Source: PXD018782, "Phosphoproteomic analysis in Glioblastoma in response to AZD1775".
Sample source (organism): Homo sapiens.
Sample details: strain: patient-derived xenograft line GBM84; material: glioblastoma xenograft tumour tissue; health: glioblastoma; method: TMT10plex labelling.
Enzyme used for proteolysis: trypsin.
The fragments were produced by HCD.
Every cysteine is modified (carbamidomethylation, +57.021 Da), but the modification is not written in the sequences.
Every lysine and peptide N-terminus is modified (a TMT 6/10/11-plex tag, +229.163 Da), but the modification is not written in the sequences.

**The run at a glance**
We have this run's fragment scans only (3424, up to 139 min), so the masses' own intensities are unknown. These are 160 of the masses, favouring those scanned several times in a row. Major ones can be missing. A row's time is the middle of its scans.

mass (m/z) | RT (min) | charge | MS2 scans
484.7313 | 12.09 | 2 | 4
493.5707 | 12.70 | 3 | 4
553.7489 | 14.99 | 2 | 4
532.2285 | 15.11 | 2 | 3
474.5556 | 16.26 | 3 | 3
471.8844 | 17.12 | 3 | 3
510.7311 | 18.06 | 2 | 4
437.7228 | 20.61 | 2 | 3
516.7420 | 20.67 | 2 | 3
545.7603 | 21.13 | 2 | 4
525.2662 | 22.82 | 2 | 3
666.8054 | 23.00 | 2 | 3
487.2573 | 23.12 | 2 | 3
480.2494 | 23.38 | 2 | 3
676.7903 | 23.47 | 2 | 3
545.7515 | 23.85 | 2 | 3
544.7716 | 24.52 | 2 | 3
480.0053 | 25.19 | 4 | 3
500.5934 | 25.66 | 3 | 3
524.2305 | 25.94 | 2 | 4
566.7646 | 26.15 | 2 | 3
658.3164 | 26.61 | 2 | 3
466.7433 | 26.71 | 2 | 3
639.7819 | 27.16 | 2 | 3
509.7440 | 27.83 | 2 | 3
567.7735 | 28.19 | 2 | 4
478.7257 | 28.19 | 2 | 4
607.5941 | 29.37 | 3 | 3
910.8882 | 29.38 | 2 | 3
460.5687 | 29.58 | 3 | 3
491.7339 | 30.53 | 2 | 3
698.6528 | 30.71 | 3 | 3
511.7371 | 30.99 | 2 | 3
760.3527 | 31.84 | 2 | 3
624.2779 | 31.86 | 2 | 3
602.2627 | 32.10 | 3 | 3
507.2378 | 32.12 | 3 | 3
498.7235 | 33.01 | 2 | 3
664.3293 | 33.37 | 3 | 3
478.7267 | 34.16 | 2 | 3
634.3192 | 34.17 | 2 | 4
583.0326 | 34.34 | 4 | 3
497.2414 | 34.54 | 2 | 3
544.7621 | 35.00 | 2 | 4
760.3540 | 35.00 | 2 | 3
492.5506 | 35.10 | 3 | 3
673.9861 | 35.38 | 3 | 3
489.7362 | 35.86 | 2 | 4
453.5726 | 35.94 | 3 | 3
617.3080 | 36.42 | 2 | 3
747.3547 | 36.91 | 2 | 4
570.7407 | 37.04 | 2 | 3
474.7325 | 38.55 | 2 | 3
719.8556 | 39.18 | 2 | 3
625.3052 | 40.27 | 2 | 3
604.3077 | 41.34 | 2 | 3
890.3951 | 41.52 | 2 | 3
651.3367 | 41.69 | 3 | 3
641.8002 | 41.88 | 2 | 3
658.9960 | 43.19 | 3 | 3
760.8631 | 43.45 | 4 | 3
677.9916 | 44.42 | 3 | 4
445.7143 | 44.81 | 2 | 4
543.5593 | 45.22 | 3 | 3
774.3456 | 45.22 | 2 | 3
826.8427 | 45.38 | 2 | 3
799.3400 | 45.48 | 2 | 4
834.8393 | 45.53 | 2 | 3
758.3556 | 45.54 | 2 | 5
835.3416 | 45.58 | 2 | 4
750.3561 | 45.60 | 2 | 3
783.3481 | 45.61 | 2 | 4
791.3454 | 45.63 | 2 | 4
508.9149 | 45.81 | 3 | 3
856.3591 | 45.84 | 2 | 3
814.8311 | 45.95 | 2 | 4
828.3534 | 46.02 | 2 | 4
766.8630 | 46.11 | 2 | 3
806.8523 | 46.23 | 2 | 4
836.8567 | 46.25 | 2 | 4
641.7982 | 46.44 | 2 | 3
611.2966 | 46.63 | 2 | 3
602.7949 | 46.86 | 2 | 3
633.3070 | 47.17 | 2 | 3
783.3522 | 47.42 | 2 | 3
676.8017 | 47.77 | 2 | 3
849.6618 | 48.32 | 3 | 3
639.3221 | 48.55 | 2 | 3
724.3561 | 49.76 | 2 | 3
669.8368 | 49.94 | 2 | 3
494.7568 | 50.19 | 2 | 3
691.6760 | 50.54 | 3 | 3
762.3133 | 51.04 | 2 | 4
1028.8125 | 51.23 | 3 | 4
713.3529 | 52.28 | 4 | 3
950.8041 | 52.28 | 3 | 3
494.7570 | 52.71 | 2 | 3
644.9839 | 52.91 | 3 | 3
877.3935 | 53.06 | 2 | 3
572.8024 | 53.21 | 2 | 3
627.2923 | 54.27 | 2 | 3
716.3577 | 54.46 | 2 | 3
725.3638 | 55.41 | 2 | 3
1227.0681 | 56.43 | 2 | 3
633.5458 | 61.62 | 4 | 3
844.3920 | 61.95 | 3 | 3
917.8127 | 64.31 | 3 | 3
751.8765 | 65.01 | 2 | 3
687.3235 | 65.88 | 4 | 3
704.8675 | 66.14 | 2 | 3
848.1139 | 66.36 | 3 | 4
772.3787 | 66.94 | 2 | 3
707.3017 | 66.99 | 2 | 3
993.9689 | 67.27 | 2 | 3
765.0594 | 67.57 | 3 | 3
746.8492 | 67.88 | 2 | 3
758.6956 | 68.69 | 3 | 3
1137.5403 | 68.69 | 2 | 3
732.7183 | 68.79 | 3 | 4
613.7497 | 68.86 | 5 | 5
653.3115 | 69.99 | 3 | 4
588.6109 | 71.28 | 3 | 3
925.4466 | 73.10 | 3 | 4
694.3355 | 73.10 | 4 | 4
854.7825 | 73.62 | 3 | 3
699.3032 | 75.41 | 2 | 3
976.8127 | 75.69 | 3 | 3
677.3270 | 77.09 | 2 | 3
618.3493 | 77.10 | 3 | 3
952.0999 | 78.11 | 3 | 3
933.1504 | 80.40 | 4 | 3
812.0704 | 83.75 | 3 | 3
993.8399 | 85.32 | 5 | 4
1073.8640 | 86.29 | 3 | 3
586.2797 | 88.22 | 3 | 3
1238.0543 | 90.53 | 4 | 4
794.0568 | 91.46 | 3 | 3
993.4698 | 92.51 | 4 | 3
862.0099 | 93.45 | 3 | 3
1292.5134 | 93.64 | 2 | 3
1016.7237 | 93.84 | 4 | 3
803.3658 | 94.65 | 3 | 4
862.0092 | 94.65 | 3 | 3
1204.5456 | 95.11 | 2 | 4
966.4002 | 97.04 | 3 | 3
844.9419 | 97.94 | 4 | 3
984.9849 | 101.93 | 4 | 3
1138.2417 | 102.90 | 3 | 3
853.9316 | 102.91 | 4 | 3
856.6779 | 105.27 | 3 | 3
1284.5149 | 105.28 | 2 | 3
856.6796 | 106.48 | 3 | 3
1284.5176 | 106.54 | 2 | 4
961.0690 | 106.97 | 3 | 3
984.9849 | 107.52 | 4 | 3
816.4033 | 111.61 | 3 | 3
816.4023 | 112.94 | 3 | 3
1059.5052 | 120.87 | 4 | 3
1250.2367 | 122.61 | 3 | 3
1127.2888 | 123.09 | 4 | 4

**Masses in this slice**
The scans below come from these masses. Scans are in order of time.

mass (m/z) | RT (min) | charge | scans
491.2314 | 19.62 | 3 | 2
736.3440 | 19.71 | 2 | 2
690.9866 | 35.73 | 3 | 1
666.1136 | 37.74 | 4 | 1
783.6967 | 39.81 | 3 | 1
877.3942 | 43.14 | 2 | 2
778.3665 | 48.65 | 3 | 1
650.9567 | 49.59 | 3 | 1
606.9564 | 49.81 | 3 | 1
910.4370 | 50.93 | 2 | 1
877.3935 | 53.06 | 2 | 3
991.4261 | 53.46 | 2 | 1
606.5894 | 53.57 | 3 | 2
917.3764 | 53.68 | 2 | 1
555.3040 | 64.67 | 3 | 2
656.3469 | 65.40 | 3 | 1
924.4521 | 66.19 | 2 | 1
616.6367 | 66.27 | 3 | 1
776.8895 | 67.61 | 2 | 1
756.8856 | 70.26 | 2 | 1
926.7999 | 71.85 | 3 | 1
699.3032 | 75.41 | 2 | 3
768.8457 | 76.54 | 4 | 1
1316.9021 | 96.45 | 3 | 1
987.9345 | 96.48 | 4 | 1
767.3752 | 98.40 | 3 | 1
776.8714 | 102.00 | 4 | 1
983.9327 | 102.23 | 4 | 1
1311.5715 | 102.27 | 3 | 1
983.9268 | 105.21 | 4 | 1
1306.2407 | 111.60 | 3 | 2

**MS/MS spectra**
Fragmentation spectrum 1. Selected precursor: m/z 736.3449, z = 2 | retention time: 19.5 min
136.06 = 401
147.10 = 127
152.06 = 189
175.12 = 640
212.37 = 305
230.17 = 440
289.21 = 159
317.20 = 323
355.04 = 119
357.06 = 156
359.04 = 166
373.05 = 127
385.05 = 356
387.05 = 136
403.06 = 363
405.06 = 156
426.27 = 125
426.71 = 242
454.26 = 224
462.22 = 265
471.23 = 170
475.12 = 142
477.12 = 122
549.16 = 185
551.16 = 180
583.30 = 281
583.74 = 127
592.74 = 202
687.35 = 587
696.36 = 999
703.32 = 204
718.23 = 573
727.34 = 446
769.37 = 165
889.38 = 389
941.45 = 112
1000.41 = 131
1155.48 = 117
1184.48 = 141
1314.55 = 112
Sequence: SHEGETAY(ph)IR, almost certain, 99%
Fragment annotation:
175.12  y(1)
703.32  y(5)
889.38  y(7)
1155.48  y(9)
317.20  b(1)
454.26  b(2)
583.30  b(3)
769.37  b(5)
941.45  b(7)
471.23  b(7)^2
1184.48  b(8)
592.74  b(8)^2
1000.41  y(8)-H2O
426.71  b(6)-H2O^2
462.22  b(7)-H2O^2
583.74  b(8)-H2O^2
289.21  a(1)
426.27  a(2)
687.35  prec-H3PO4^2
727.34  prec-H2O^2
230.17  whole tag

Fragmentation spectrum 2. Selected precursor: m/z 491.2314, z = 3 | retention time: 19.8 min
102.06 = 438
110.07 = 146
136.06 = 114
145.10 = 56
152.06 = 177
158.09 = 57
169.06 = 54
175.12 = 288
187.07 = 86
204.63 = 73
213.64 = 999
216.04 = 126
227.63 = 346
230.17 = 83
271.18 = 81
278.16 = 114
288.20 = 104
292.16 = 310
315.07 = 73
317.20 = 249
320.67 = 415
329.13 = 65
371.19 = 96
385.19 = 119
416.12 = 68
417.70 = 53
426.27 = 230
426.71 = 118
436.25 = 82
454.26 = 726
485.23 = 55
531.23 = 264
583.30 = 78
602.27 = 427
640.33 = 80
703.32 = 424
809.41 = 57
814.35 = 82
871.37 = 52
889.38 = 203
Same neutral mass as scan 1, at another charge and at about the same time. The peaks in common include scan 1's b(1), b(2), b(3), y(1), y(5) and y(7).
Sequence: SHEGETAY(ph)IR, almost certain, 99%
Fragment annotation:
175.12  y(1)
288.20  y(2)
531.23  y(3)
602.27  y(4)
703.32  y(5)
889.38  y(7)
317.20  b(1)
454.26  b(2)
227.63  b(2)^2
583.30  b(3)
292.16  b(3)^2
640.33  b(4)
320.67  b(4)^2
385.19  b(5)^2
158.09  y(1)-NH3
271.18  y(2)-NH3
814.35  y(6)-H2O
871.37  y(7)-H2O
436.25  b(2)-H2O
426.71  b(6)-H2O^2
426.27  a(2)
485.23  prec-H2O^3
169.06  int EG-H2O
187.07  int EG
315.07  int AY(ph)
416.12  int TAY(ph)
102.06  E immonium
110.07  H immonium
216.04  Y(ph) immonium
230.17  whole tag

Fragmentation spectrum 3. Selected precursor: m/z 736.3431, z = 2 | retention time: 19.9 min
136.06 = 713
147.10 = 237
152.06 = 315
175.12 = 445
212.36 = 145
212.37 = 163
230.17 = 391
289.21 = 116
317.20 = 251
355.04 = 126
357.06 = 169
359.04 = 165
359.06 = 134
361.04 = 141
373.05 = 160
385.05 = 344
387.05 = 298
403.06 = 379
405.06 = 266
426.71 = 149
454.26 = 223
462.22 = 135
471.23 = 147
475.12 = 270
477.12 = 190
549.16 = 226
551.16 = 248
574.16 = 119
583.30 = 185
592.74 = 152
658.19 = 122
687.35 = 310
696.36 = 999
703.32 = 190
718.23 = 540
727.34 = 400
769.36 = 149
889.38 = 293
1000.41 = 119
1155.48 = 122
The same neutral mass as scan 2, at another charge and at about the same time. The peaks in common include that scan's b(1), b(2), b(3), y(1), y(5) and y(7).
Sequence: SHEGETAY(ph)IR, almost certain, 99%
Fragment annotation:
175.12  y(1)
703.32  y(5)
889.38  y(7)
1155.48  y(9)
317.20  b(1)
454.26  b(2)
583.30  b(3)
769.36  b(5)
471.23  b(7)^2
592.74  b(8)^2
1000.41  y(8)-H2O
426.71  b(6)-H2O^2
462.22  b(7)-H2O^2
289.21  a(1)
687.35  prec-H3PO4^2
727.34  prec-H2O^2
230.17  whole tag

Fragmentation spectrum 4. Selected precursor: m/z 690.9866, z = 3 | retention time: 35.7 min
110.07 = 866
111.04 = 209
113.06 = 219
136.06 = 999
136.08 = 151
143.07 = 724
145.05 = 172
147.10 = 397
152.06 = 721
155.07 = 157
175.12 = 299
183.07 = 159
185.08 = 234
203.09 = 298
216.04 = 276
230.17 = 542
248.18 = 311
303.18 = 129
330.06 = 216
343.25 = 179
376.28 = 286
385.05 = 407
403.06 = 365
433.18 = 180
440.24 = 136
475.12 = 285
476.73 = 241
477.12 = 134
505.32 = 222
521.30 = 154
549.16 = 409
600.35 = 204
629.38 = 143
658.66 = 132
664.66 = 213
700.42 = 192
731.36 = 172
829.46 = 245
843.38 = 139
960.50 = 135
Sequence: LAQSAEMY(ph)HYQHQR, highly likely, 90%; LAQSAEMYHY(ph)QHQR, less likely, 5%
Fragment annotation, taking the likeliest candidate:
175.12  y(1)
303.18  y(2)
440.24  y(3)
731.36  y(5)
343.25  b(1)
629.38  b(4)
700.42  b(5)
829.46  b(6)
960.50  b(7)
110.07  H immonium
136.08  Y immonium
216.04  Y(ph) immonium
230.17  whole tag

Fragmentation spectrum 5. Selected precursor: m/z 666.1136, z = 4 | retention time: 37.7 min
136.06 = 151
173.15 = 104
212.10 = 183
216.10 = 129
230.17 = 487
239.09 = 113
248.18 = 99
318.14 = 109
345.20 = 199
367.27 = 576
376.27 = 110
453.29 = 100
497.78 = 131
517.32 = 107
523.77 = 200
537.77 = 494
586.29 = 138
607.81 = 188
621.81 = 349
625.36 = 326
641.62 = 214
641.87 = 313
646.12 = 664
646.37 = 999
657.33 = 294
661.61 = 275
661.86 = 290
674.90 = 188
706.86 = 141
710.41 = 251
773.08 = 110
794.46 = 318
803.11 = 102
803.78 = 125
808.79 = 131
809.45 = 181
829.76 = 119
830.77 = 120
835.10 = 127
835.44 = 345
Sequence: DKY(ph)EPAAVSEQGDKK, almost certain, 99%
Fragment annotation:
376.27  y(1)
367.27  y(2)^2
453.29  y(4)^2
517.32  y(5)^2
625.36  y(7)^2
674.90  y(8)^2
710.41  y(9)^2
794.46  y(11)^2
773.08  y(14)^3
345.20  b(1)
537.77  b(4)^2
586.29  b(5)^2
621.81  b(6)^2
657.33  b(7)^2
706.86  b(8)^2
641.62  prec-H3PO4^4
661.61  prec-H2O^4
661.86  prec-NH3^4
230.17  whole tag
641.87  prec-H3PO4^4 isotope

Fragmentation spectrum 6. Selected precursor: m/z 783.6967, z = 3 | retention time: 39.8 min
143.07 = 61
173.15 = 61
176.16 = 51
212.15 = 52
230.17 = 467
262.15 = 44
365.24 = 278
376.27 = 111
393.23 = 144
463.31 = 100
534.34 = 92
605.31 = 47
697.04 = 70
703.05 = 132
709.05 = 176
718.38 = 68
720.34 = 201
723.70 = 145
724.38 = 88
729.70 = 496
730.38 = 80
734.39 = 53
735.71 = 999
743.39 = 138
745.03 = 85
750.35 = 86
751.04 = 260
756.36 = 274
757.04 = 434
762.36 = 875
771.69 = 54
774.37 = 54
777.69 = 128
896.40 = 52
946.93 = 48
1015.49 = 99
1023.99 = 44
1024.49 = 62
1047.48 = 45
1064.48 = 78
Sequence: YM(ox)EDS(ph)TY(ph)YKASK, less likely, 20%; YM(ox)EDS(ph)TYY(ph)KASK, less likely, 20%; YM(ox)EDSTY(ph)Y(ph)KASK, less likely, 20%; YM(ox)EDST(ph)Y(ph)YKASK, less likely, 10%
Fragment annotation, taking the likeliest candidate:
376.27  y(1)
463.31  y(2)
534.34  y(3)
393.23  b(1)
734.39  y(8)-H3PO4^2
774.37  y(8)-H2O^2
896.40  y(10)-H2O^2
605.31  b(3)-CH4SO
720.34  b(4)-CH4SO
365.24  a(1)
751.04  prec-H3PO4^3
762.36  prec-CH4SO^3
777.69  prec-H2O^3
230.17  whole tag

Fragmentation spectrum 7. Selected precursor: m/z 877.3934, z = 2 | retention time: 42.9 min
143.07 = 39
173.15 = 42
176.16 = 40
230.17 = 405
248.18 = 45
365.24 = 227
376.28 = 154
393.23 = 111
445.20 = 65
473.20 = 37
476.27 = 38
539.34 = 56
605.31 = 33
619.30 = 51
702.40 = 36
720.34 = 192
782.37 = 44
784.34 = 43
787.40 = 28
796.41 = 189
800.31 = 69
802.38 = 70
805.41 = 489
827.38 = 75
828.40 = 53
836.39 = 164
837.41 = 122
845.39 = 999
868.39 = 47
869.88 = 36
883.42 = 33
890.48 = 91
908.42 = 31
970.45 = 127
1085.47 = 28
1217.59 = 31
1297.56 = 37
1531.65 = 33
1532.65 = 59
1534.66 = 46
Sequence: YM(ox)EDSTY(ph)YK, about even, 55%; YM(ox)EDSTYY(ph)K, about even, 45%
Fragment annotation, taking the likeliest candidate:
376.28  y(1)
539.34  y(2)
782.37  y(3)
883.42  y(4)
970.45  y(5)
1085.47  y(6)
393.23  b(1)
784.34  b(4)
1297.56  y(8)-CH4SO
476.27  b(2)-CH4SO
605.31  b(3)-CH4SO
720.34  b(4)-CH4SO
908.42  b(6)-CH4SO
365.24  a(1)
828.40  prec-H3PO4^2
845.39  prec-CH4SO^2
868.39  prec-H2O^2
230.17  whole tag

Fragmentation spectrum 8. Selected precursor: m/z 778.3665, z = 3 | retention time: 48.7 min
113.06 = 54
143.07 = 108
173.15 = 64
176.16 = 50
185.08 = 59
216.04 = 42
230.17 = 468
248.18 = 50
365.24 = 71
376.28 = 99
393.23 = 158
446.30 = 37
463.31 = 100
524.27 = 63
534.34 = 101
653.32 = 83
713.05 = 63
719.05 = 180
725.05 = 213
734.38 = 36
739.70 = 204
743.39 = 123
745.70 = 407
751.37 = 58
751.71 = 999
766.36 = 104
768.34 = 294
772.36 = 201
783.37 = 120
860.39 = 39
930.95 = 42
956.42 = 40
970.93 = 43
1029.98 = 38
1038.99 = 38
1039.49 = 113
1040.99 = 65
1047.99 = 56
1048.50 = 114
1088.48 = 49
Sequence: YMEDSTY(ph)Y(ph)KASK, more likely than not, 70%; YMEDST(ph)Y(ph)YKASK, less likely, 10%; YMEDST(ph)YY(ph)KASK, less likely, 10%
Fragment annotation, taking the likeliest candidate:
376.28  y(1)
463.31  y(2)
534.34  y(3)
446.30  y(4)^2
783.37  y(8)^2
970.93  y(11)^2
393.23  b(1)
524.27  b(2)
653.32  b(3)
768.34  b(4)
956.42  b(6)
365.24  a(1)
745.70  prec-H3PO4^3
772.36  prec-H2O^3
216.04  Y(ph) immonium
230.17  whole tag

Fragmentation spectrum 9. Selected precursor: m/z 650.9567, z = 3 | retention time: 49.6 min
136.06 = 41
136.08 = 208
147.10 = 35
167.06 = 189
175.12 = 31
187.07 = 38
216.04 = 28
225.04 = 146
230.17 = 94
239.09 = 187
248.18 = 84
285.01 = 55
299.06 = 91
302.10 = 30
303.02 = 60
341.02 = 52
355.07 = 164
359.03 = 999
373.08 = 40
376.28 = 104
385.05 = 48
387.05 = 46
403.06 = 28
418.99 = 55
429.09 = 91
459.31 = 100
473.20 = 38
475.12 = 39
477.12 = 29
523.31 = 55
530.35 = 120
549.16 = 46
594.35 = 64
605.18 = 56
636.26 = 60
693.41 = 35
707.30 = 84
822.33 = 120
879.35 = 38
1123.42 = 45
Sequence: Y(ph)YADGEDAYAM(ox)K, highly likely, 85%; YY(ph)ADGEDAYAM(ox)K, less likely, 15%
Fragment annotation, taking the likeliest candidate:
376.28  y(1)
523.31  y(2)
594.35  y(3)
473.20  b(1)
636.26  b(2)
707.30  b(3)
822.33  b(4)
879.35  b(5)
1123.42  b(7)
459.31  y(2)-CH4SO
530.35  y(3)-CH4SO
693.41  y(4)-CH4SO
302.10  int DGE
136.08  Y immonium
216.04  Y(ph) immonium
230.17  whole tag

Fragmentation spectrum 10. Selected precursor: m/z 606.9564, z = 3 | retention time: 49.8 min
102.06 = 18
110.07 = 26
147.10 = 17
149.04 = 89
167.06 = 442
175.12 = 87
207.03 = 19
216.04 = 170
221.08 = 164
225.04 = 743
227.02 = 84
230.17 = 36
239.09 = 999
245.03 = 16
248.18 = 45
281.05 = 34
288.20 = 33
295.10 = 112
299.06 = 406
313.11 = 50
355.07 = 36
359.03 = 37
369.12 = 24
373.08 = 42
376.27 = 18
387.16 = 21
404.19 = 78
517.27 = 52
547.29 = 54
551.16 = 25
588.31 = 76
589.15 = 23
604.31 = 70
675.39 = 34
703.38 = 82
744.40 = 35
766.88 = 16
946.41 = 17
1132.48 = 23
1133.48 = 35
Sequence: TTDGVY(ph)EGVAIGGDR, highly likely, 90%
Fragment annotation:
175.12  y(1)
404.19  y(4)
517.27  y(5)
588.31  y(6)
744.40  y(8)
547.29  b(3)
604.31  b(4)
703.38  b(5)
946.41  b(6)
1132.48  b(8)
387.16  y(4)-NH3
675.39  a(5)
102.06  E immonium
216.04  Y(ph) immonium
230.17  whole tag

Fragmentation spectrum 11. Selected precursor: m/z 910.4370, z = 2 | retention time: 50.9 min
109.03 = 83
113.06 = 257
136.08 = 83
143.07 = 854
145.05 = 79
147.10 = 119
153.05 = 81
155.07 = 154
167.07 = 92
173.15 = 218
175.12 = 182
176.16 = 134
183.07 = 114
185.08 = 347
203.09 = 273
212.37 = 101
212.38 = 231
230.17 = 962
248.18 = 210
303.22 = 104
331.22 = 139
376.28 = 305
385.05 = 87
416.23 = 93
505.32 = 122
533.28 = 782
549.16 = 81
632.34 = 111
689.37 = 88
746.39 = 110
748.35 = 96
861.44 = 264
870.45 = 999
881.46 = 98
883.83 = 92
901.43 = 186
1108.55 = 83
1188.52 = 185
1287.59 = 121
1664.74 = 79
Sequence: TSDVGGYYY(ph)EK, highly likely, 95%
Fragment annotation:
376.28  y(1)
505.32  y(2)
748.35  y(3)
1188.52  y(7)
1287.59  y(8)
331.22  b(1)
533.28  b(3)
632.34  b(4)
689.37  b(5)
746.39  b(6)
303.22  a(1)
861.44  prec-H3PO4^2
901.43  prec-H2O^2
136.08  Y immonium
230.17  whole tag

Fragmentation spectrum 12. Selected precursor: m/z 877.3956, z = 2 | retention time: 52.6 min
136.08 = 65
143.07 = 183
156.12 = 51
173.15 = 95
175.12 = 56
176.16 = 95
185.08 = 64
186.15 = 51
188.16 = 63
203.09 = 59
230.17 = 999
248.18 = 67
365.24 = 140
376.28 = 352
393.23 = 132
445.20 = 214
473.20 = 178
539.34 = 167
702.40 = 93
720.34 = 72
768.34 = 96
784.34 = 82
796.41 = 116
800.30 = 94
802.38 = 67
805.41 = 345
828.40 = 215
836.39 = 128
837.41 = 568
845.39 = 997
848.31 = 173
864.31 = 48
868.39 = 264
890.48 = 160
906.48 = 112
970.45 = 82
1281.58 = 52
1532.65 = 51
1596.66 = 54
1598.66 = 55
Sequence: Y(ph)M(ox)EDSTYYK, highly likely, 85%; YM(ox)EDS(ph)TYYK, less likely, 5%
Fragment annotation, taking the likeliest candidate:
376.28  y(1)
539.34  y(2)
702.40  y(3)
890.48  y(5)
1281.58  y(8)
473.20  b(1)
864.31  b(4)
800.30  b(4)-CH4SO
445.20  a(1)
828.40  prec-H3PO4^2
845.39  prec-CH4SO^2
868.39  prec-H2O^2
136.08  Y immonium
230.17  whole tag

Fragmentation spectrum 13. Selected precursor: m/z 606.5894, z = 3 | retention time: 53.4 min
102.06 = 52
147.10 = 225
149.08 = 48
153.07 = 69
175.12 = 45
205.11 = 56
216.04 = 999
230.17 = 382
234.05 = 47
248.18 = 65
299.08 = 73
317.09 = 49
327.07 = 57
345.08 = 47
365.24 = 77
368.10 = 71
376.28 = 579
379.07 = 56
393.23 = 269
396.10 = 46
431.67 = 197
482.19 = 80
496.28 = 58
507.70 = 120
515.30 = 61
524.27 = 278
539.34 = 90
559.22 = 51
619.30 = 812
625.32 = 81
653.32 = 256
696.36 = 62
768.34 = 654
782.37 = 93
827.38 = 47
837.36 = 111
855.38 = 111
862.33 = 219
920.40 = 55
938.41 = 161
Sequence: YMEDSTY(ph)Y(ph)K, almost certain, 98%
Fragment annotation:
376.28  y(1)
619.30  y(2)
862.33  y(3)
431.67  y(3)^2
482.19  y(4)^2
393.23  b(1)
524.27  b(2)
653.32  b(3)
768.34  b(4)
855.38  b(5)
837.36  b(5)-H2O
938.41  b(6)-H2O
365.24  a(1)
496.28  a(2)
625.32  a(3)
827.38  a(5)
317.09  int TY(ph)-CO
327.07  int TY(ph)-H2O
345.08  int TY(ph)
102.06  E immonium
216.04  Y(ph) immonium
230.17  whole tag

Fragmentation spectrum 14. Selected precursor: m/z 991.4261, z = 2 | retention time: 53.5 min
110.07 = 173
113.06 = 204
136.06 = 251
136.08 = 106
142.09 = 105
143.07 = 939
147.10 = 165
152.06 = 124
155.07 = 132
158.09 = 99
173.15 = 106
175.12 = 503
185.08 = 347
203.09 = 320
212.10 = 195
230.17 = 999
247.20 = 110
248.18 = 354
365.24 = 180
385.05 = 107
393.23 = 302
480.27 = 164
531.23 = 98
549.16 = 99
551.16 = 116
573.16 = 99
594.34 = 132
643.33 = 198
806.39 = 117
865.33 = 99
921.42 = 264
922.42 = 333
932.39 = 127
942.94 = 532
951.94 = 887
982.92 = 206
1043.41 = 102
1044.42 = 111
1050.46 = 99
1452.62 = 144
Sequence: YSYYDESQGEIY(ph)R, almost certain, 99%
Fragment annotation:
175.12  y(1)
531.23  y(3)
932.39  y(7)
393.23  b(1)
480.27  b(2)
643.33  b(3)
806.39  b(4)
921.42  b(5)
1050.46  b(6)
158.09  y(1)-NH3
1043.41  y(8)-H2O
365.24  a(1)
136.08  Y immonium
230.17  whole tag
1044.42  y(8)-H2O isotope

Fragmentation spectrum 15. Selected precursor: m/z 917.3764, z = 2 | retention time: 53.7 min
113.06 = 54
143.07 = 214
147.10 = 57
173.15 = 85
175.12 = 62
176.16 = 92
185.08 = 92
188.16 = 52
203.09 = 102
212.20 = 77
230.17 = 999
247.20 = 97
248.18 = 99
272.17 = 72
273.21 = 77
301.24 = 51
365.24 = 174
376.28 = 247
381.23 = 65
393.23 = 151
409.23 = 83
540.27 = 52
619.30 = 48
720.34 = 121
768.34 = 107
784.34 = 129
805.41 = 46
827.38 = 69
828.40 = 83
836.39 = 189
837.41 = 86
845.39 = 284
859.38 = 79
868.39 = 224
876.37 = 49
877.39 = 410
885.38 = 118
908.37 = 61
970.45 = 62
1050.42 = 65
Against scan 13, the neutral mass is about 15.99 Da heavier. Shared peaks include scan 13's b(1), y(1) and y(2). Moved by the same mass: scan 13's b(2) to 540.27, b(4) to 784.34.
Sequence: YM(ox)EDSTY(ph)Y(ph)K, highly likely, 90%; YM(ox)EDS(ph)TYY(ph)K, less likely, 5%
Fragment annotation, taking the likeliest candidate:
376.28  y(1)
619.30  y(2)
1050.42  y(5)
393.23  b(1)
540.27  b(2)
784.34  b(4)
720.34  b(4)-CH4SO
365.24  a(1)
868.39  prec-H3PO4^2
885.38  prec-CH4SO^2
908.37  prec-H2O^2
230.17  whole tag

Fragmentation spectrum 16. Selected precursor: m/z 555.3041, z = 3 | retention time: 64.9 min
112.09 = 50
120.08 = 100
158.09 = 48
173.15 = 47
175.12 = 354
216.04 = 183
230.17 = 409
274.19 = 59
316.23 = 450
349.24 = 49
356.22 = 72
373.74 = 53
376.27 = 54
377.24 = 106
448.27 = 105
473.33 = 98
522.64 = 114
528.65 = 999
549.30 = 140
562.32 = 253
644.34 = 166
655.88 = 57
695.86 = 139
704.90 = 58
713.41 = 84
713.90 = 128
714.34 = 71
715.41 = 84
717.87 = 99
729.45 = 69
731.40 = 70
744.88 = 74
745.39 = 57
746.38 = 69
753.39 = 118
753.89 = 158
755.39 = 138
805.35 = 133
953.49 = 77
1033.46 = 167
Sequence: FANY(ph)IDKVR, almost certain, 99%
Fragment annotation:
175.12  y(1)
274.19  y(2)
316.23  y(3)^2
373.74  y(4)^2
644.34  y(8)^2
377.24  b(1)
448.27  b(2)
562.32  b(3)
805.35  b(4)
1033.46  b(6)
695.86  b(7)^2
745.39  b(8)^2
158.09  y(1)-NH3
729.45  y(4)-NH3
349.24  a(1)
522.64  prec-H3PO4^3
549.30  prec-H2O^3
112.09  R-NH3 immonium
120.08  F immonium
216.04  Y(ph) immonium
230.17  whole tag

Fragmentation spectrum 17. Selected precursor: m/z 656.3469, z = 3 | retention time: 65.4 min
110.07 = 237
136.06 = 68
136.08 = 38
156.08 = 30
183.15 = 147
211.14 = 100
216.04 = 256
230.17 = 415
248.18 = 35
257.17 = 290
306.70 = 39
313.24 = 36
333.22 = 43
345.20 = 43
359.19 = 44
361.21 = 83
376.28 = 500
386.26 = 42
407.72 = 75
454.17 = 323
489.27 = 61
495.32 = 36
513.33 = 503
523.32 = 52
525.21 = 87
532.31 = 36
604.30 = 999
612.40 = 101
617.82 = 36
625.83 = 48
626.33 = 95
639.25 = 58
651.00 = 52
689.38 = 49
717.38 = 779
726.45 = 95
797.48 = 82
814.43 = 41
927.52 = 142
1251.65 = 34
Sequence: MQDIPIY(ph)ANVHK, almost certain, 99%
Fragment annotation:
376.28  y(1)
513.33  y(2)
257.17  y(2)^2
612.40  y(3)
306.70  y(3)^2
726.45  y(4)
797.48  y(5)
625.83  y(8)^2
361.21  b(1)
489.27  b(2)
604.30  b(3)
717.38  b(4)
814.43  b(5)
927.52  b(6)
495.32  y(2)-H2O
333.22  a(1)
689.38  a(4)
183.15  int IP-CO
211.14  int IP
454.17  int PIY(ph)
525.21  int PIY(ph)A
639.25  int PIY(ph)AN
110.07  H immonium
136.08  Y immonium
216.04  Y(ph) immonium
230.17  whole tag

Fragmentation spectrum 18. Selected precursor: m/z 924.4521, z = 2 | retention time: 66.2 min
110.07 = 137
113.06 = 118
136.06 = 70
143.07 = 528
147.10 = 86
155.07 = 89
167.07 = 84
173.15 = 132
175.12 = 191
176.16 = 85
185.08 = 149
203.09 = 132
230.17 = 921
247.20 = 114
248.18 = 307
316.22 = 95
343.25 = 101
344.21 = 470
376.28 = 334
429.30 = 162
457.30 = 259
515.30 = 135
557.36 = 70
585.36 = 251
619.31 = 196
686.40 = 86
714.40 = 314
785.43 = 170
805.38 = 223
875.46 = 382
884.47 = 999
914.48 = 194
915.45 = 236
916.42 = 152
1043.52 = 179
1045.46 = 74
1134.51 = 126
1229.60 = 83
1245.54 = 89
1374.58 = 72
Sequence: NLQEAEEWY(ph)K, almost certain, 99%
Fragment annotation:
376.28  y(1)
619.31  y(2)
805.38  y(3)
1134.51  y(6)
344.21  b(1)
457.30  b(2)
585.36  b(3)
714.40  b(4)
785.43  b(5)
914.48  b(6)
1043.52  b(7)
1229.60  b(8)
916.42  y(4)-H2O
1045.46  y(5)-H2O
1245.54  y(7)-H2O
1374.58  y(8)-NH3
316.22  a(1)
429.30  a(2)
557.36  a(3)
686.40  a(4)
875.46  prec-H3PO4^2
915.45  prec-H2O^2
230.17  whole tag

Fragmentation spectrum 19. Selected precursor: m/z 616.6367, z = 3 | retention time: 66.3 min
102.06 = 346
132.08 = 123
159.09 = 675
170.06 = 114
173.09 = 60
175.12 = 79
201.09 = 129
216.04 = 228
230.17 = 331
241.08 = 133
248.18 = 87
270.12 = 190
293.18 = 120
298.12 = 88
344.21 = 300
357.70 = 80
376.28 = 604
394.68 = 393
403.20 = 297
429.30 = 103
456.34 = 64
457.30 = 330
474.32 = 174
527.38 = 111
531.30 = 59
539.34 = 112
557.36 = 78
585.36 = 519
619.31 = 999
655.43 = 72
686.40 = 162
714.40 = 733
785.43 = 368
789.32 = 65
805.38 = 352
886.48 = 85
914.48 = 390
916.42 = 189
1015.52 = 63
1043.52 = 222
Same neutral mass as scan 18, at another charge and at about the same time. Shared peaks include that scan's b(3), b(4), b(5), b(6), b(7), y(1), y(2) and y(3).
Sequence: NLQEAEEWY(ph)K, almost certain, 99%
Fragment annotation:
376.28  y(1)
619.31  y(2)
805.38  y(3)
403.20  y(3)^2
344.21  b(1)
457.30  b(2)
585.36  b(3)
714.40  b(4)
785.43  b(5)
914.48  b(6)
1043.52  b(7)
394.68  y(3)-NH3^2
916.42  y(4)-H2O
429.30  a(2)
557.36  a(3)
686.40  a(4)
886.48  a(6)
1015.52  a(7)
173.09  int EA-CO
201.09  int EA
102.06  E immonium
159.09  W immonium
216.04  Y(ph) immonium
230.17  whole tag

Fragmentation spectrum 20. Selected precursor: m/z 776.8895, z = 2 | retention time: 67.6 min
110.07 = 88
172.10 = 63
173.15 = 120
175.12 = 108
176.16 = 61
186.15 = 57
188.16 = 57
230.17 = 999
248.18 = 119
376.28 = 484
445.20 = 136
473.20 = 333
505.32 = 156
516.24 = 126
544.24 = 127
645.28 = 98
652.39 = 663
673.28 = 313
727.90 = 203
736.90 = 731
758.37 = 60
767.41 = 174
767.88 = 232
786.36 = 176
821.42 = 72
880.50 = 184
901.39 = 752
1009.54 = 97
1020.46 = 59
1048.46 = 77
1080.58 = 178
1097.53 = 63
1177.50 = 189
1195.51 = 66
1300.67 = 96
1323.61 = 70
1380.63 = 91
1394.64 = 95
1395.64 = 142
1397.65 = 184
Sequence: Y(ph)AELDFEK, almost certain, 99%
Fragment annotation:
376.28  y(1)
505.32  y(2)
652.39  y(3)
767.41  y(4)
880.50  y(5)
1009.54  y(6)
1080.58  y(7)
473.20  b(1)
544.24  b(2)
673.28  b(3)
786.36  b(4)
901.39  b(5)
1048.46  b(6)
1177.50  b(7)
445.20  a(1)
516.24  a(2)
645.28  a(3)
758.37  a(4)
1020.46  a(6)
727.90  prec-H3PO4^2
767.88  prec-H2O^2
230.17  whole tag

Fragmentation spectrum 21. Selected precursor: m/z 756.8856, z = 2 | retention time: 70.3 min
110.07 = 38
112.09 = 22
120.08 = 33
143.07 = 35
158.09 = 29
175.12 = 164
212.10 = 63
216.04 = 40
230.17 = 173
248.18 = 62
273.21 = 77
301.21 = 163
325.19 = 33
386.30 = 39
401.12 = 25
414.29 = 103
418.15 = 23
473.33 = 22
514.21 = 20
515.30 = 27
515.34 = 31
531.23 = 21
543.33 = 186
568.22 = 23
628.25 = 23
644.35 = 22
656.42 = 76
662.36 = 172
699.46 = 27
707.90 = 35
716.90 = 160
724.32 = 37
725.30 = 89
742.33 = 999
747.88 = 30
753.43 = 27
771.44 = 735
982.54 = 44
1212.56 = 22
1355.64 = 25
Sequence: ALELDPNLY(ph)R, almost certain, 99%
Fragment annotation:
175.12  y(1)
418.15  y(2)
531.23  y(3)
742.33  y(5)
1212.56  y(9)
301.21  b(1)
414.29  b(2)
543.33  b(3)
656.42  b(4)
771.44  b(5)
982.54  b(7)
158.09  y(1)-NH3
401.12  y(2)-NH3
514.21  y(3)-NH3
628.25  y(4)-NH3
725.30  y(5)-NH3
753.43  b(5)-H2O
273.21  a(1)
386.30  a(2)
515.34  a(3)
707.90  prec-H3PO4^2
747.88  prec-H2O^2
212.10  int PN
325.19  int PNL
568.22  int PNLY(ph)
112.09  R-NH3 immonium
216.04  Y(ph) immonium
230.17  whole tag

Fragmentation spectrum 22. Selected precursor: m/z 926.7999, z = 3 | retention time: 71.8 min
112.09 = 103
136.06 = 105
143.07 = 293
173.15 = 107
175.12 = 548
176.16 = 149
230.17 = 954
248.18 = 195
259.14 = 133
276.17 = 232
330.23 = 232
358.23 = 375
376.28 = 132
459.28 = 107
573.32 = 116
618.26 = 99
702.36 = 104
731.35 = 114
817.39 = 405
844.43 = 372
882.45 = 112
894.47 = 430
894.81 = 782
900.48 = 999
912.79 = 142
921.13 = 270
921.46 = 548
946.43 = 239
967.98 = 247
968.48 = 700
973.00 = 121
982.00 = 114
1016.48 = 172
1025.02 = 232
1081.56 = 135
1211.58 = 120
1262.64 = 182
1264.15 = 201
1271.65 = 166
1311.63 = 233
Sequence: QTNEDELSVCKGDIIY(ph)VTR, almost certain, 99%
Fragment annotation:
175.12  y(1)
276.17  y(2)
618.26  y(4)
731.35  y(5)
844.43  y(6)
1016.48  y(8)
358.23  b(1)
459.28  b(2)
573.32  b(3)
702.36  b(4)
817.39  b(5)
946.43  b(6)
967.98  b(13)^2
259.14  y(2)-NH3
330.23  a(1)
921.13  prec-NH3^3
112.09  R-NH3 immonium
230.17  whole tag
921.46  prec-NH3^3 isotope

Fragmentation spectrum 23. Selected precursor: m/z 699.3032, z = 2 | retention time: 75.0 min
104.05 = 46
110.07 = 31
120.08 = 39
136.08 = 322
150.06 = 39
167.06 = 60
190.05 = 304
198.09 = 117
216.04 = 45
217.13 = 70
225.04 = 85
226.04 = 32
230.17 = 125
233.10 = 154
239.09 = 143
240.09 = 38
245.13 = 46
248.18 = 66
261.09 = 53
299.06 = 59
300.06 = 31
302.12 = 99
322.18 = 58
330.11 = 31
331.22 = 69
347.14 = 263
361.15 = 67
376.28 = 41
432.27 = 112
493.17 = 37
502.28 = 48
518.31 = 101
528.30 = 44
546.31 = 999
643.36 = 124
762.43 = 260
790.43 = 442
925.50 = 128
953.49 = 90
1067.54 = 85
Sequence: TTNPFYNT(ph)M, almost certain, 99%
Fragment annotation:
150.06  y(1)
331.22  b(1)
432.27  b(2)
546.31  b(3)
643.36  b(4)
790.43  b(5)
953.49  b(6)
1067.54  b(7)
233.10  y(2)-H3PO4
347.14  y(3)-H3PO4
528.30  b(3)-H2O
518.31  a(3)
762.43  a(5)
925.50  a(6)
217.13  int PF-CO
245.13  int PF
104.05  M immonium
120.08  F immonium
136.08  Y immonium
230.17  whole tag

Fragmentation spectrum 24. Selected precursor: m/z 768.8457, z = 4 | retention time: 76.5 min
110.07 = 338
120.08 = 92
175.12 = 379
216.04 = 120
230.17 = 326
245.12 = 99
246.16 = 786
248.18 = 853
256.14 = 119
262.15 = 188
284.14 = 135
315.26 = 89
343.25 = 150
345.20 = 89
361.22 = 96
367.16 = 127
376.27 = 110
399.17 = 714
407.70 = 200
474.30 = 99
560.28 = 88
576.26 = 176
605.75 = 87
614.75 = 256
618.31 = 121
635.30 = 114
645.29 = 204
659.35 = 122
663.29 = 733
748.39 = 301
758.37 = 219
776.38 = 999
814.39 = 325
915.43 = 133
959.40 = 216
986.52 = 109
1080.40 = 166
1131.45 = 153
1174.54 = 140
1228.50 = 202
Sequence: DACSLPWDVGSTGTAPPGDGY(ph)VQADAR, highly likely, 90%
Fragment annotation:
175.12  y(1)
246.16  y(2)
560.28  y(5)
659.35  y(6)
959.40  y(8)
1131.45  y(10)
1228.50  y(11)
614.75  y(11)^2
345.20  b(1)
576.26  b(3)
776.38  b(5)
1174.54  b(8)
605.75  y(11)-H2O^2
645.29  b(4)-H2O
758.37  b(5)-H2O
748.39  a(5)
256.14  int PW-CO
284.14  int PW
367.16  int PPGD
399.17  int PWD
216.04  Y(ph) immonium
230.17  whole tag

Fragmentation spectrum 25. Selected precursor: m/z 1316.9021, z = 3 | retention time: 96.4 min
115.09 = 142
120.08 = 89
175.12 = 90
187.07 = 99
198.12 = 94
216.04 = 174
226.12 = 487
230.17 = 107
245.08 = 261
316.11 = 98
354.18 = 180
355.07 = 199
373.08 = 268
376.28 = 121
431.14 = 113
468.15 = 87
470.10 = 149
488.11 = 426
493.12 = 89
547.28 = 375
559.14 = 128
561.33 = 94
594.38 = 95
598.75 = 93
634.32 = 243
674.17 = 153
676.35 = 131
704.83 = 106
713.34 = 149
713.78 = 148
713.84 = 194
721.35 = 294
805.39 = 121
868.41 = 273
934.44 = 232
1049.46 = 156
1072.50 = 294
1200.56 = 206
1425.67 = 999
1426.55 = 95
Sequence: ALM(ox)DEEDM(ox)DDVVDADEY(ph)LIPQQGFFSSPSTSR, highly likely, 90%
Fragment annotation:
175.12  y(1)
547.28  y(5)
634.32  y(6)
721.35  y(7)
868.41  y(8)
1072.50  y(10)
1200.56  y(11)
1425.67  y(13)
713.34  y(13)^2
561.33  b(3)
676.35  b(4)
805.39  b(5)
934.44  b(6)
1049.46  b(7)
1426.55  b(10)
704.83  y(13)-NH3^2
187.07  int DA
198.12  int PQ-CO
226.12  int PQ
245.08  int DE
316.11  int ADE
354.18  int PQQ
355.07  int EY(ph)-H2O
373.08  int EY(ph)
431.14  int DADE
470.10  int DEY(ph)-H2O
488.11  int DEY(ph)
493.12  int DM(ox)DD
559.14  int ADEY(ph)
120.08  F immonium
216.04  Y(ph) immonium
230.17  whole tag
713.84  y(13)^2 isotope

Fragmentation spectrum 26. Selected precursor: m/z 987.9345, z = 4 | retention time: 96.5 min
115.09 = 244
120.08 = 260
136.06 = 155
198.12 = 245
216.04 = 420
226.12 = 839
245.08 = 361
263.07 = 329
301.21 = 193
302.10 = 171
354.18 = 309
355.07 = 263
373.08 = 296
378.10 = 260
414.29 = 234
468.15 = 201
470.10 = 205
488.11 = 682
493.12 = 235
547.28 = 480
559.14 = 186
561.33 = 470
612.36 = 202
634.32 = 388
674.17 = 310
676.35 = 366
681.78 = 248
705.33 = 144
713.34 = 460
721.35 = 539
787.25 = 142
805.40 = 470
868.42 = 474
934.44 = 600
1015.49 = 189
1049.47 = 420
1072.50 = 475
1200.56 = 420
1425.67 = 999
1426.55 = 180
The same neutral mass as scan 25, in a different charge state and at about the same time. Shared peaks include that scan's y(5), y(6), y(7), y(8), y(10), y(11), y(13) and y(13)^2.
Sequence: ALM(ox)DEEDM(ox)DDVVDADEY(ph)LIPQQGFFSSPSTSR, almost certain, 99%
Fragment annotation:
547.28  y(5)
634.32  y(6)
721.35  y(7)
868.42  y(8)
1015.49  y(9)
1072.50  y(10)
1200.56  y(11)
1425.67  y(13)
713.34  y(13)^2
301.21  b(1)
414.29  b(2)
561.33  b(3)
676.35  b(4)
805.40  b(5)
934.44  b(6)
1049.47  b(7)
1426.55  b(10)
612.36  b(4)-CH4SO
198.12  int PQ-CO
226.12  int PQ
245.08  int DE
263.07  int M(ox)D
302.10  int DAD
354.18  int PQQ
355.07  int EY(ph)-H2O
373.08  int EY(ph)
378.10  int DM(ox)D
470.10  int DEY(ph)-H2O
488.11  int DEY(ph)
493.12  int DM(ox)DD
559.14  int ADEY(ph)
705.33  int PQQGFF
120.08  F immonium
216.04  Y(ph) immonium

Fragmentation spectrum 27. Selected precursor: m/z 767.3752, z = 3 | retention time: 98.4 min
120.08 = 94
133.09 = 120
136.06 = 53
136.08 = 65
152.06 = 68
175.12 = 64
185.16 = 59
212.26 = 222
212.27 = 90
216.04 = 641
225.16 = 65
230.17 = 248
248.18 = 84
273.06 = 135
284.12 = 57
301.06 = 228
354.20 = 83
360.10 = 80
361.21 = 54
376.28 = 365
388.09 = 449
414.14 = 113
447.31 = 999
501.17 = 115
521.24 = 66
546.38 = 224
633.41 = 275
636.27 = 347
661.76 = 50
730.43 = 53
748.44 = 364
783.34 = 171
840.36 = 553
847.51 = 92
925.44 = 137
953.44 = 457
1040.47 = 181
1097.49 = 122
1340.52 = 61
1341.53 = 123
Sequence: MCDFGISGY(ph)LVDSVAK, almost certain, 99%
Fragment annotation:
376.28  y(1)
447.31  y(2)
546.38  y(3)
633.41  y(4)
748.44  y(5)
847.51  y(6)
361.21  b(1)
521.24  b(2)
636.27  b(3)
783.34  b(4)
840.36  b(5)
953.44  b(6)
1040.47  b(7)
1097.49  b(8)
1340.52  b(9)
730.43  y(5)-H2O
925.44  a(6)
273.06  int GY(ph)-CO
301.06  int GY(ph)
388.09  int SGY(ph)
414.14  int GY(ph)L
501.17  int ISGY(ph)
120.08  F immonium
136.08  Y immonium
216.04  Y(ph) immonium
230.17  whole tag

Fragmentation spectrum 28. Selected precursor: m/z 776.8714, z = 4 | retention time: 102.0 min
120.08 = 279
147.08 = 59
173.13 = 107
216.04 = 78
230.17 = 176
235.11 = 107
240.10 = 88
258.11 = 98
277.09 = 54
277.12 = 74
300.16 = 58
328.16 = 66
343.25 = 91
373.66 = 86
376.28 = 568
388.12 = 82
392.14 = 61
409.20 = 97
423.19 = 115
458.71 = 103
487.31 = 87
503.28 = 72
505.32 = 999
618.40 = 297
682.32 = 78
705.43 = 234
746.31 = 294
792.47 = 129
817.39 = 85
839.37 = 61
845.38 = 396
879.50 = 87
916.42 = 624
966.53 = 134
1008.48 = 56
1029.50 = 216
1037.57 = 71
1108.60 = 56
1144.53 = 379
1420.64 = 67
Sequence: LCY(ph)VALDFEQEM(ox)ATAASSSSLEK, almost certain, 99%
Fragment annotation:
376.28  y(1)
505.32  y(2)
618.40  y(3)
705.43  y(4)
792.47  y(5)
879.50  y(6)
966.53  y(7)
1037.57  y(8)
1108.60  y(9)
343.25  b(1)
503.28  b(2)
746.31  b(3)
845.38  b(4)
916.42  b(5)
1029.50  b(6)
1144.53  b(7)
1420.64  b(9)
487.31  y(2)-H2O
817.39  a(4)
240.10  int EQ-H2O
258.11  int EQ
277.09  int EM(ox)
277.12  int FE
300.16  int ALD
392.14  int DFE
120.08  F immonium
216.04  Y(ph) immonium
230.17  whole tag

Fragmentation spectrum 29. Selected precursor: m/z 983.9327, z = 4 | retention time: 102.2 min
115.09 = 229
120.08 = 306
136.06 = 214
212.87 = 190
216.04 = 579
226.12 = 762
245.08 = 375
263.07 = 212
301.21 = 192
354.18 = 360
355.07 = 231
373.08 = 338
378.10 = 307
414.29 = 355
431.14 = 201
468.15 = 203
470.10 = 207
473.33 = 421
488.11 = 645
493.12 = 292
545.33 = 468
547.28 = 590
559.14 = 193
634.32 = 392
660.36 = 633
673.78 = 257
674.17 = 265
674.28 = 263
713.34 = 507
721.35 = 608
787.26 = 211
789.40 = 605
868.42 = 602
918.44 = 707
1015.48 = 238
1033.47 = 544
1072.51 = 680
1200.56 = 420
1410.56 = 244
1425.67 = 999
Compared with scan 25, the neutral mass is about 15.98 Da lighter. The peaks in common include scan 25's y(5), y(6), y(7), y(8), y(10), y(11), y(13) and y(13)^2. Shifted by that mass: that scan's b(3) to 545.33, b(4) to 660.36, b(5) to 789.40, b(6) to 918.44, b(7) to 1033.47.
Sequence: ALMDEEDM(ox)DDVVDADEY(ph)LIPQQGFFSSPSTSR, almost certain, 99%
Fragment annotation:
547.28  y(5)
634.32  y(6)
721.35  y(7)
868.42  y(8)
1015.48  y(9)
1072.51  y(10)
1200.56  y(11)
1425.67  y(13)
713.34  y(13)^2
301.21  b(1)
414.29  b(2)
545.33  b(3)
660.36  b(4)
789.40  b(5)
918.44  b(6)
1033.47  b(7)
1410.56  b(10)
226.12  int PQ
245.08  int DE
263.07  int DM(ox)
354.18  int PQQ
355.07  int EY(ph)-H2O
373.08  int EY(ph)
378.10  int DM(ox)D
431.14  int DADE
470.10  int DEY(ph)-H2O
488.11  int DEY(ph)
493.12  int DM(ox)DD
559.14  int ADEY(ph)
120.08  F immonium
216.04  Y(ph) immonium

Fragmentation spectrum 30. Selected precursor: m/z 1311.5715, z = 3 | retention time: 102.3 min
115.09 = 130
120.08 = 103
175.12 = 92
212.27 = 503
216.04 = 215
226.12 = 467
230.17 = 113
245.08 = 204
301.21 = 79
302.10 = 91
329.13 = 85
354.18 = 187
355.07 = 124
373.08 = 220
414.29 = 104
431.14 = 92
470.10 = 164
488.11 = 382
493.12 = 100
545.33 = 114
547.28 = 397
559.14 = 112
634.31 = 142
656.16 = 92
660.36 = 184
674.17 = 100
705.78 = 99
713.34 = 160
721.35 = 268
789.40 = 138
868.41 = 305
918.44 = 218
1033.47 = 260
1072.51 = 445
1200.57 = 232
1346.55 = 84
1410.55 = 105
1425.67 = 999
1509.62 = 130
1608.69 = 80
The same neutral mass as scan 29, in a different charge state and at about the same time. Shared peaks include that scan's y(5), y(6), y(7), y(8), y(10), y(11), y(13) and y(13)^2.
Sequence: ALMDEEDM(ox)DDVVDADEY(ph)LIPQQGFFSSPSTSR, almost certain, 99%
Fragment annotation:
175.12  y(1)
547.28  y(5)
634.31  y(6)
721.35  y(7)
868.41  y(8)
1072.51  y(10)
1200.57  y(11)
1425.67  y(13)
713.34  y(13)^2
301.21  b(1)
414.29  b(2)
545.33  b(3)
660.36  b(4)
789.40  b(5)
918.44  b(6)
1033.47  b(7)
1410.55  b(10)
1509.62  b(11)
1608.69  b(12)
1346.55  b(10)-CH4SO
226.12  int PQ
245.08  int DE
302.10  int DAD
354.18  int PQQ
355.07  int EY(ph)-H2O
373.08  int EY(ph)
431.14  int DADE
470.10  int DEY(ph)-H2O
488.11  int DEY(ph)
493.12  int DM(ox)DD
559.14  int ADEY(ph)
120.08  F immonium
216.04  Y(ph) immonium
230.17  whole tag

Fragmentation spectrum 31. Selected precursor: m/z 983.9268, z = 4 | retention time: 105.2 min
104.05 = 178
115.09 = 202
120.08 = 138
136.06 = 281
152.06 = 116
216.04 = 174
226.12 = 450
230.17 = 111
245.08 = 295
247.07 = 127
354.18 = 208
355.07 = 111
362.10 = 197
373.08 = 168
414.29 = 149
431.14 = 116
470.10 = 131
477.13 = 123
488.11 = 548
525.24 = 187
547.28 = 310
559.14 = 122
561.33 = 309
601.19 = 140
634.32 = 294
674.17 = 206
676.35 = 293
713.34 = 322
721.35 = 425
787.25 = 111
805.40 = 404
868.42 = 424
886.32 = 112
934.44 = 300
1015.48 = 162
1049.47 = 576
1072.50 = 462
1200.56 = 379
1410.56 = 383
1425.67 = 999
The same neutral mass as scan 30, in a different charge state, but 3 min later. A modification may sit on another residue here, which would move the fragments between the two sites. Shared peaks include scan 30's y(5), y(6), y(7), y(8), y(10), y(11), y(13) and y(13)^2.
Sequence: ALM(ox)DEEDMDDVVDADEY(ph)LIPQQGFFSSPSTSR, highly likely, 90%
Fragment annotation:
547.28  y(5)
634.32  y(6)
721.35  y(7)
868.42  y(8)
1015.48  y(9)
1072.50  y(10)
1200.56  y(11)
1425.67  y(13)
713.34  y(13)^2
414.29  b(2)
561.33  b(3)
676.35  b(4)
805.40  b(5)
934.44  b(6)
1049.47  b(7)
1410.56  b(10)
226.12  int PQ
245.08  int DE
247.07  int DM
354.18  int PQQ
355.07  int EY(ph)-H2O
362.10  int DMD
373.08  int EY(ph)
431.14  int DADE
470.10  int DEY(ph)-H2O
477.13  int DMDD
488.11  int DEY(ph)
559.14  int ADEY(ph)
601.19  int DEY(ph)L
104.05  M immonium
120.08  F immonium
216.04  Y(ph) immonium
230.17  whole tag

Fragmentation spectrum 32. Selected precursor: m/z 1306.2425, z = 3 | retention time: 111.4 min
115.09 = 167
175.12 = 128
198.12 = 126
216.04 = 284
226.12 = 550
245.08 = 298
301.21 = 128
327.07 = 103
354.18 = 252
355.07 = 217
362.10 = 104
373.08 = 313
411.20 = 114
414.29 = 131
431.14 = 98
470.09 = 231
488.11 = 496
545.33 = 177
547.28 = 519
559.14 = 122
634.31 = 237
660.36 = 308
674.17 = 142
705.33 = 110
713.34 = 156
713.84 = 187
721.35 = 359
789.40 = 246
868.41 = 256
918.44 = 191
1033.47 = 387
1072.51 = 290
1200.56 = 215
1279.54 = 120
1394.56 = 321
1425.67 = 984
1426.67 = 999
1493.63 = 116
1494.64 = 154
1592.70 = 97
Compared with scan 31, the neutral mass is about 15.97 Da lighter. Recurring here: scan 31's y(5), y(6), y(7), y(8), y(10), y(11), y(13) and y(13)^2. Moved by the same mass: that scan's b(10) to 1394.56.
Sequence: ALMDEEDMDDVVDADEY(ph)LIPQQGFFSSPSTSR, almost certain, 99%
Fragment annotation:
175.12  y(1)
547.28  y(5)
634.31  y(6)
721.35  y(7)
868.41  y(8)
1072.51  y(10)
1200.56  y(11)
1425.67  y(13)
713.34  y(13)^2
301.21  b(1)
414.29  b(2)
545.33  b(3)
660.36  b(4)
789.40  b(5)
918.44  b(6)
1033.47  b(7)
1279.54  b(9)
1394.56  b(10)
1493.63  b(11)
1592.70  b(12)
198.12  int PQ-CO
226.12  int PQ
245.08  int DE
354.18  int PQQ
355.07  int EY(ph)-H2O
362.10  int DMD
373.08  int EY(ph)
411.20  int PQQG
431.14  int DADE
470.09  int DEY(ph)-H2O
488.11  int DEY(ph)
559.14  int ADEY(ph)
705.33  int PQQGFF
216.04  Y(ph) immonium
713.84  y(13)^2 isotope
1426.67  y(13) isotope
1494.64  b(11) isotope

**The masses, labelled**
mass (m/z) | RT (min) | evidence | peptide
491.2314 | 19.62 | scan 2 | SHEGETAY(ph)IR
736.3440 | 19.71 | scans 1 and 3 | SHEGETAY(ph)IR
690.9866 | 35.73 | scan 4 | LAQSAEMY(ph)HYQHQR (site uncertain)
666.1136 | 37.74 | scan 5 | DKY(ph)EPAAVSEQGDKK
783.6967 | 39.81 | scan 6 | YM(ox)EDS(ph)TY(ph)YKASK (only a guess)
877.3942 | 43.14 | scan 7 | YM(ox)EDSTY(ph)YK (site uncertain)
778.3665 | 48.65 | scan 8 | YMEDSTY(ph)Y(ph)KASK (site uncertain)
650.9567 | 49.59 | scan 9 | Y(ph)YADGEDAYAM(ox)K (site uncertain)
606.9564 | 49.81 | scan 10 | TTDGVY(ph)EGVAIGGDR
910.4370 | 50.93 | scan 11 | TSDVGGYYY(ph)EK
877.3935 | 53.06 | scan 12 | Y(ph)M(ox)EDSTYYK (site uncertain)
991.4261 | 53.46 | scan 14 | YSYYDESQGEIY(ph)R
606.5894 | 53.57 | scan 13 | YMEDSTY(ph)Y(ph)K
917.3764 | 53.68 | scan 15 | YM(ox)EDSTY(ph)Y(ph)K (site uncertain)
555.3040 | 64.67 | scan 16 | FANY(ph)IDKVR
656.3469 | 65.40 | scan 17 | MQDIPIY(ph)ANVHK
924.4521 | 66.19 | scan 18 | NLQEAEEWY(ph)K
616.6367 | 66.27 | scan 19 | NLQEAEEWY(ph)K
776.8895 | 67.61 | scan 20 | Y(ph)AELDFEK
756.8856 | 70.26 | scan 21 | ALELDPNLY(ph)R
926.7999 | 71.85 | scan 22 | QTNEDELSVCKGDIIY(ph)VTR
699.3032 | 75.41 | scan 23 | TTNPFYNT(ph)M
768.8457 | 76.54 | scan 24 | DACSLPWDVGSTGTAPPGDGY(ph)VQADAR
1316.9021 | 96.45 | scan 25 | ALM(ox)DEEDM(ox)DDVVDADEY(ph)LIPQQGFFSSPSTSR
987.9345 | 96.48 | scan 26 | ALM(ox)DEEDM(ox)DDVVDADEY(ph)LIPQQGFFSSPSTSR
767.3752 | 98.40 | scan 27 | MCDFGISGY(ph)LVDSVAK
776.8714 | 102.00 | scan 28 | LCY(ph)VALDFEQEM(ox)ATAASSSSLEK
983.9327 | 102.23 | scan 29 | ALMDEEDM(ox)DDVVDADEY(ph)LIPQQGFFSSPSTSR
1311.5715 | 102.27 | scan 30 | ALMDEEDM(ox)DDVVDADEY(ph)LIPQQGFFSSPSTSR
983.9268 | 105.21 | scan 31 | ALM(ox)DEEDMDDVVDADEY(ph)LIPQQGFFSSPSTSR
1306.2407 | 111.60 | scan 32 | ALMDEEDMDDVVDADEY(ph)LIPQQGFFSSPSTSR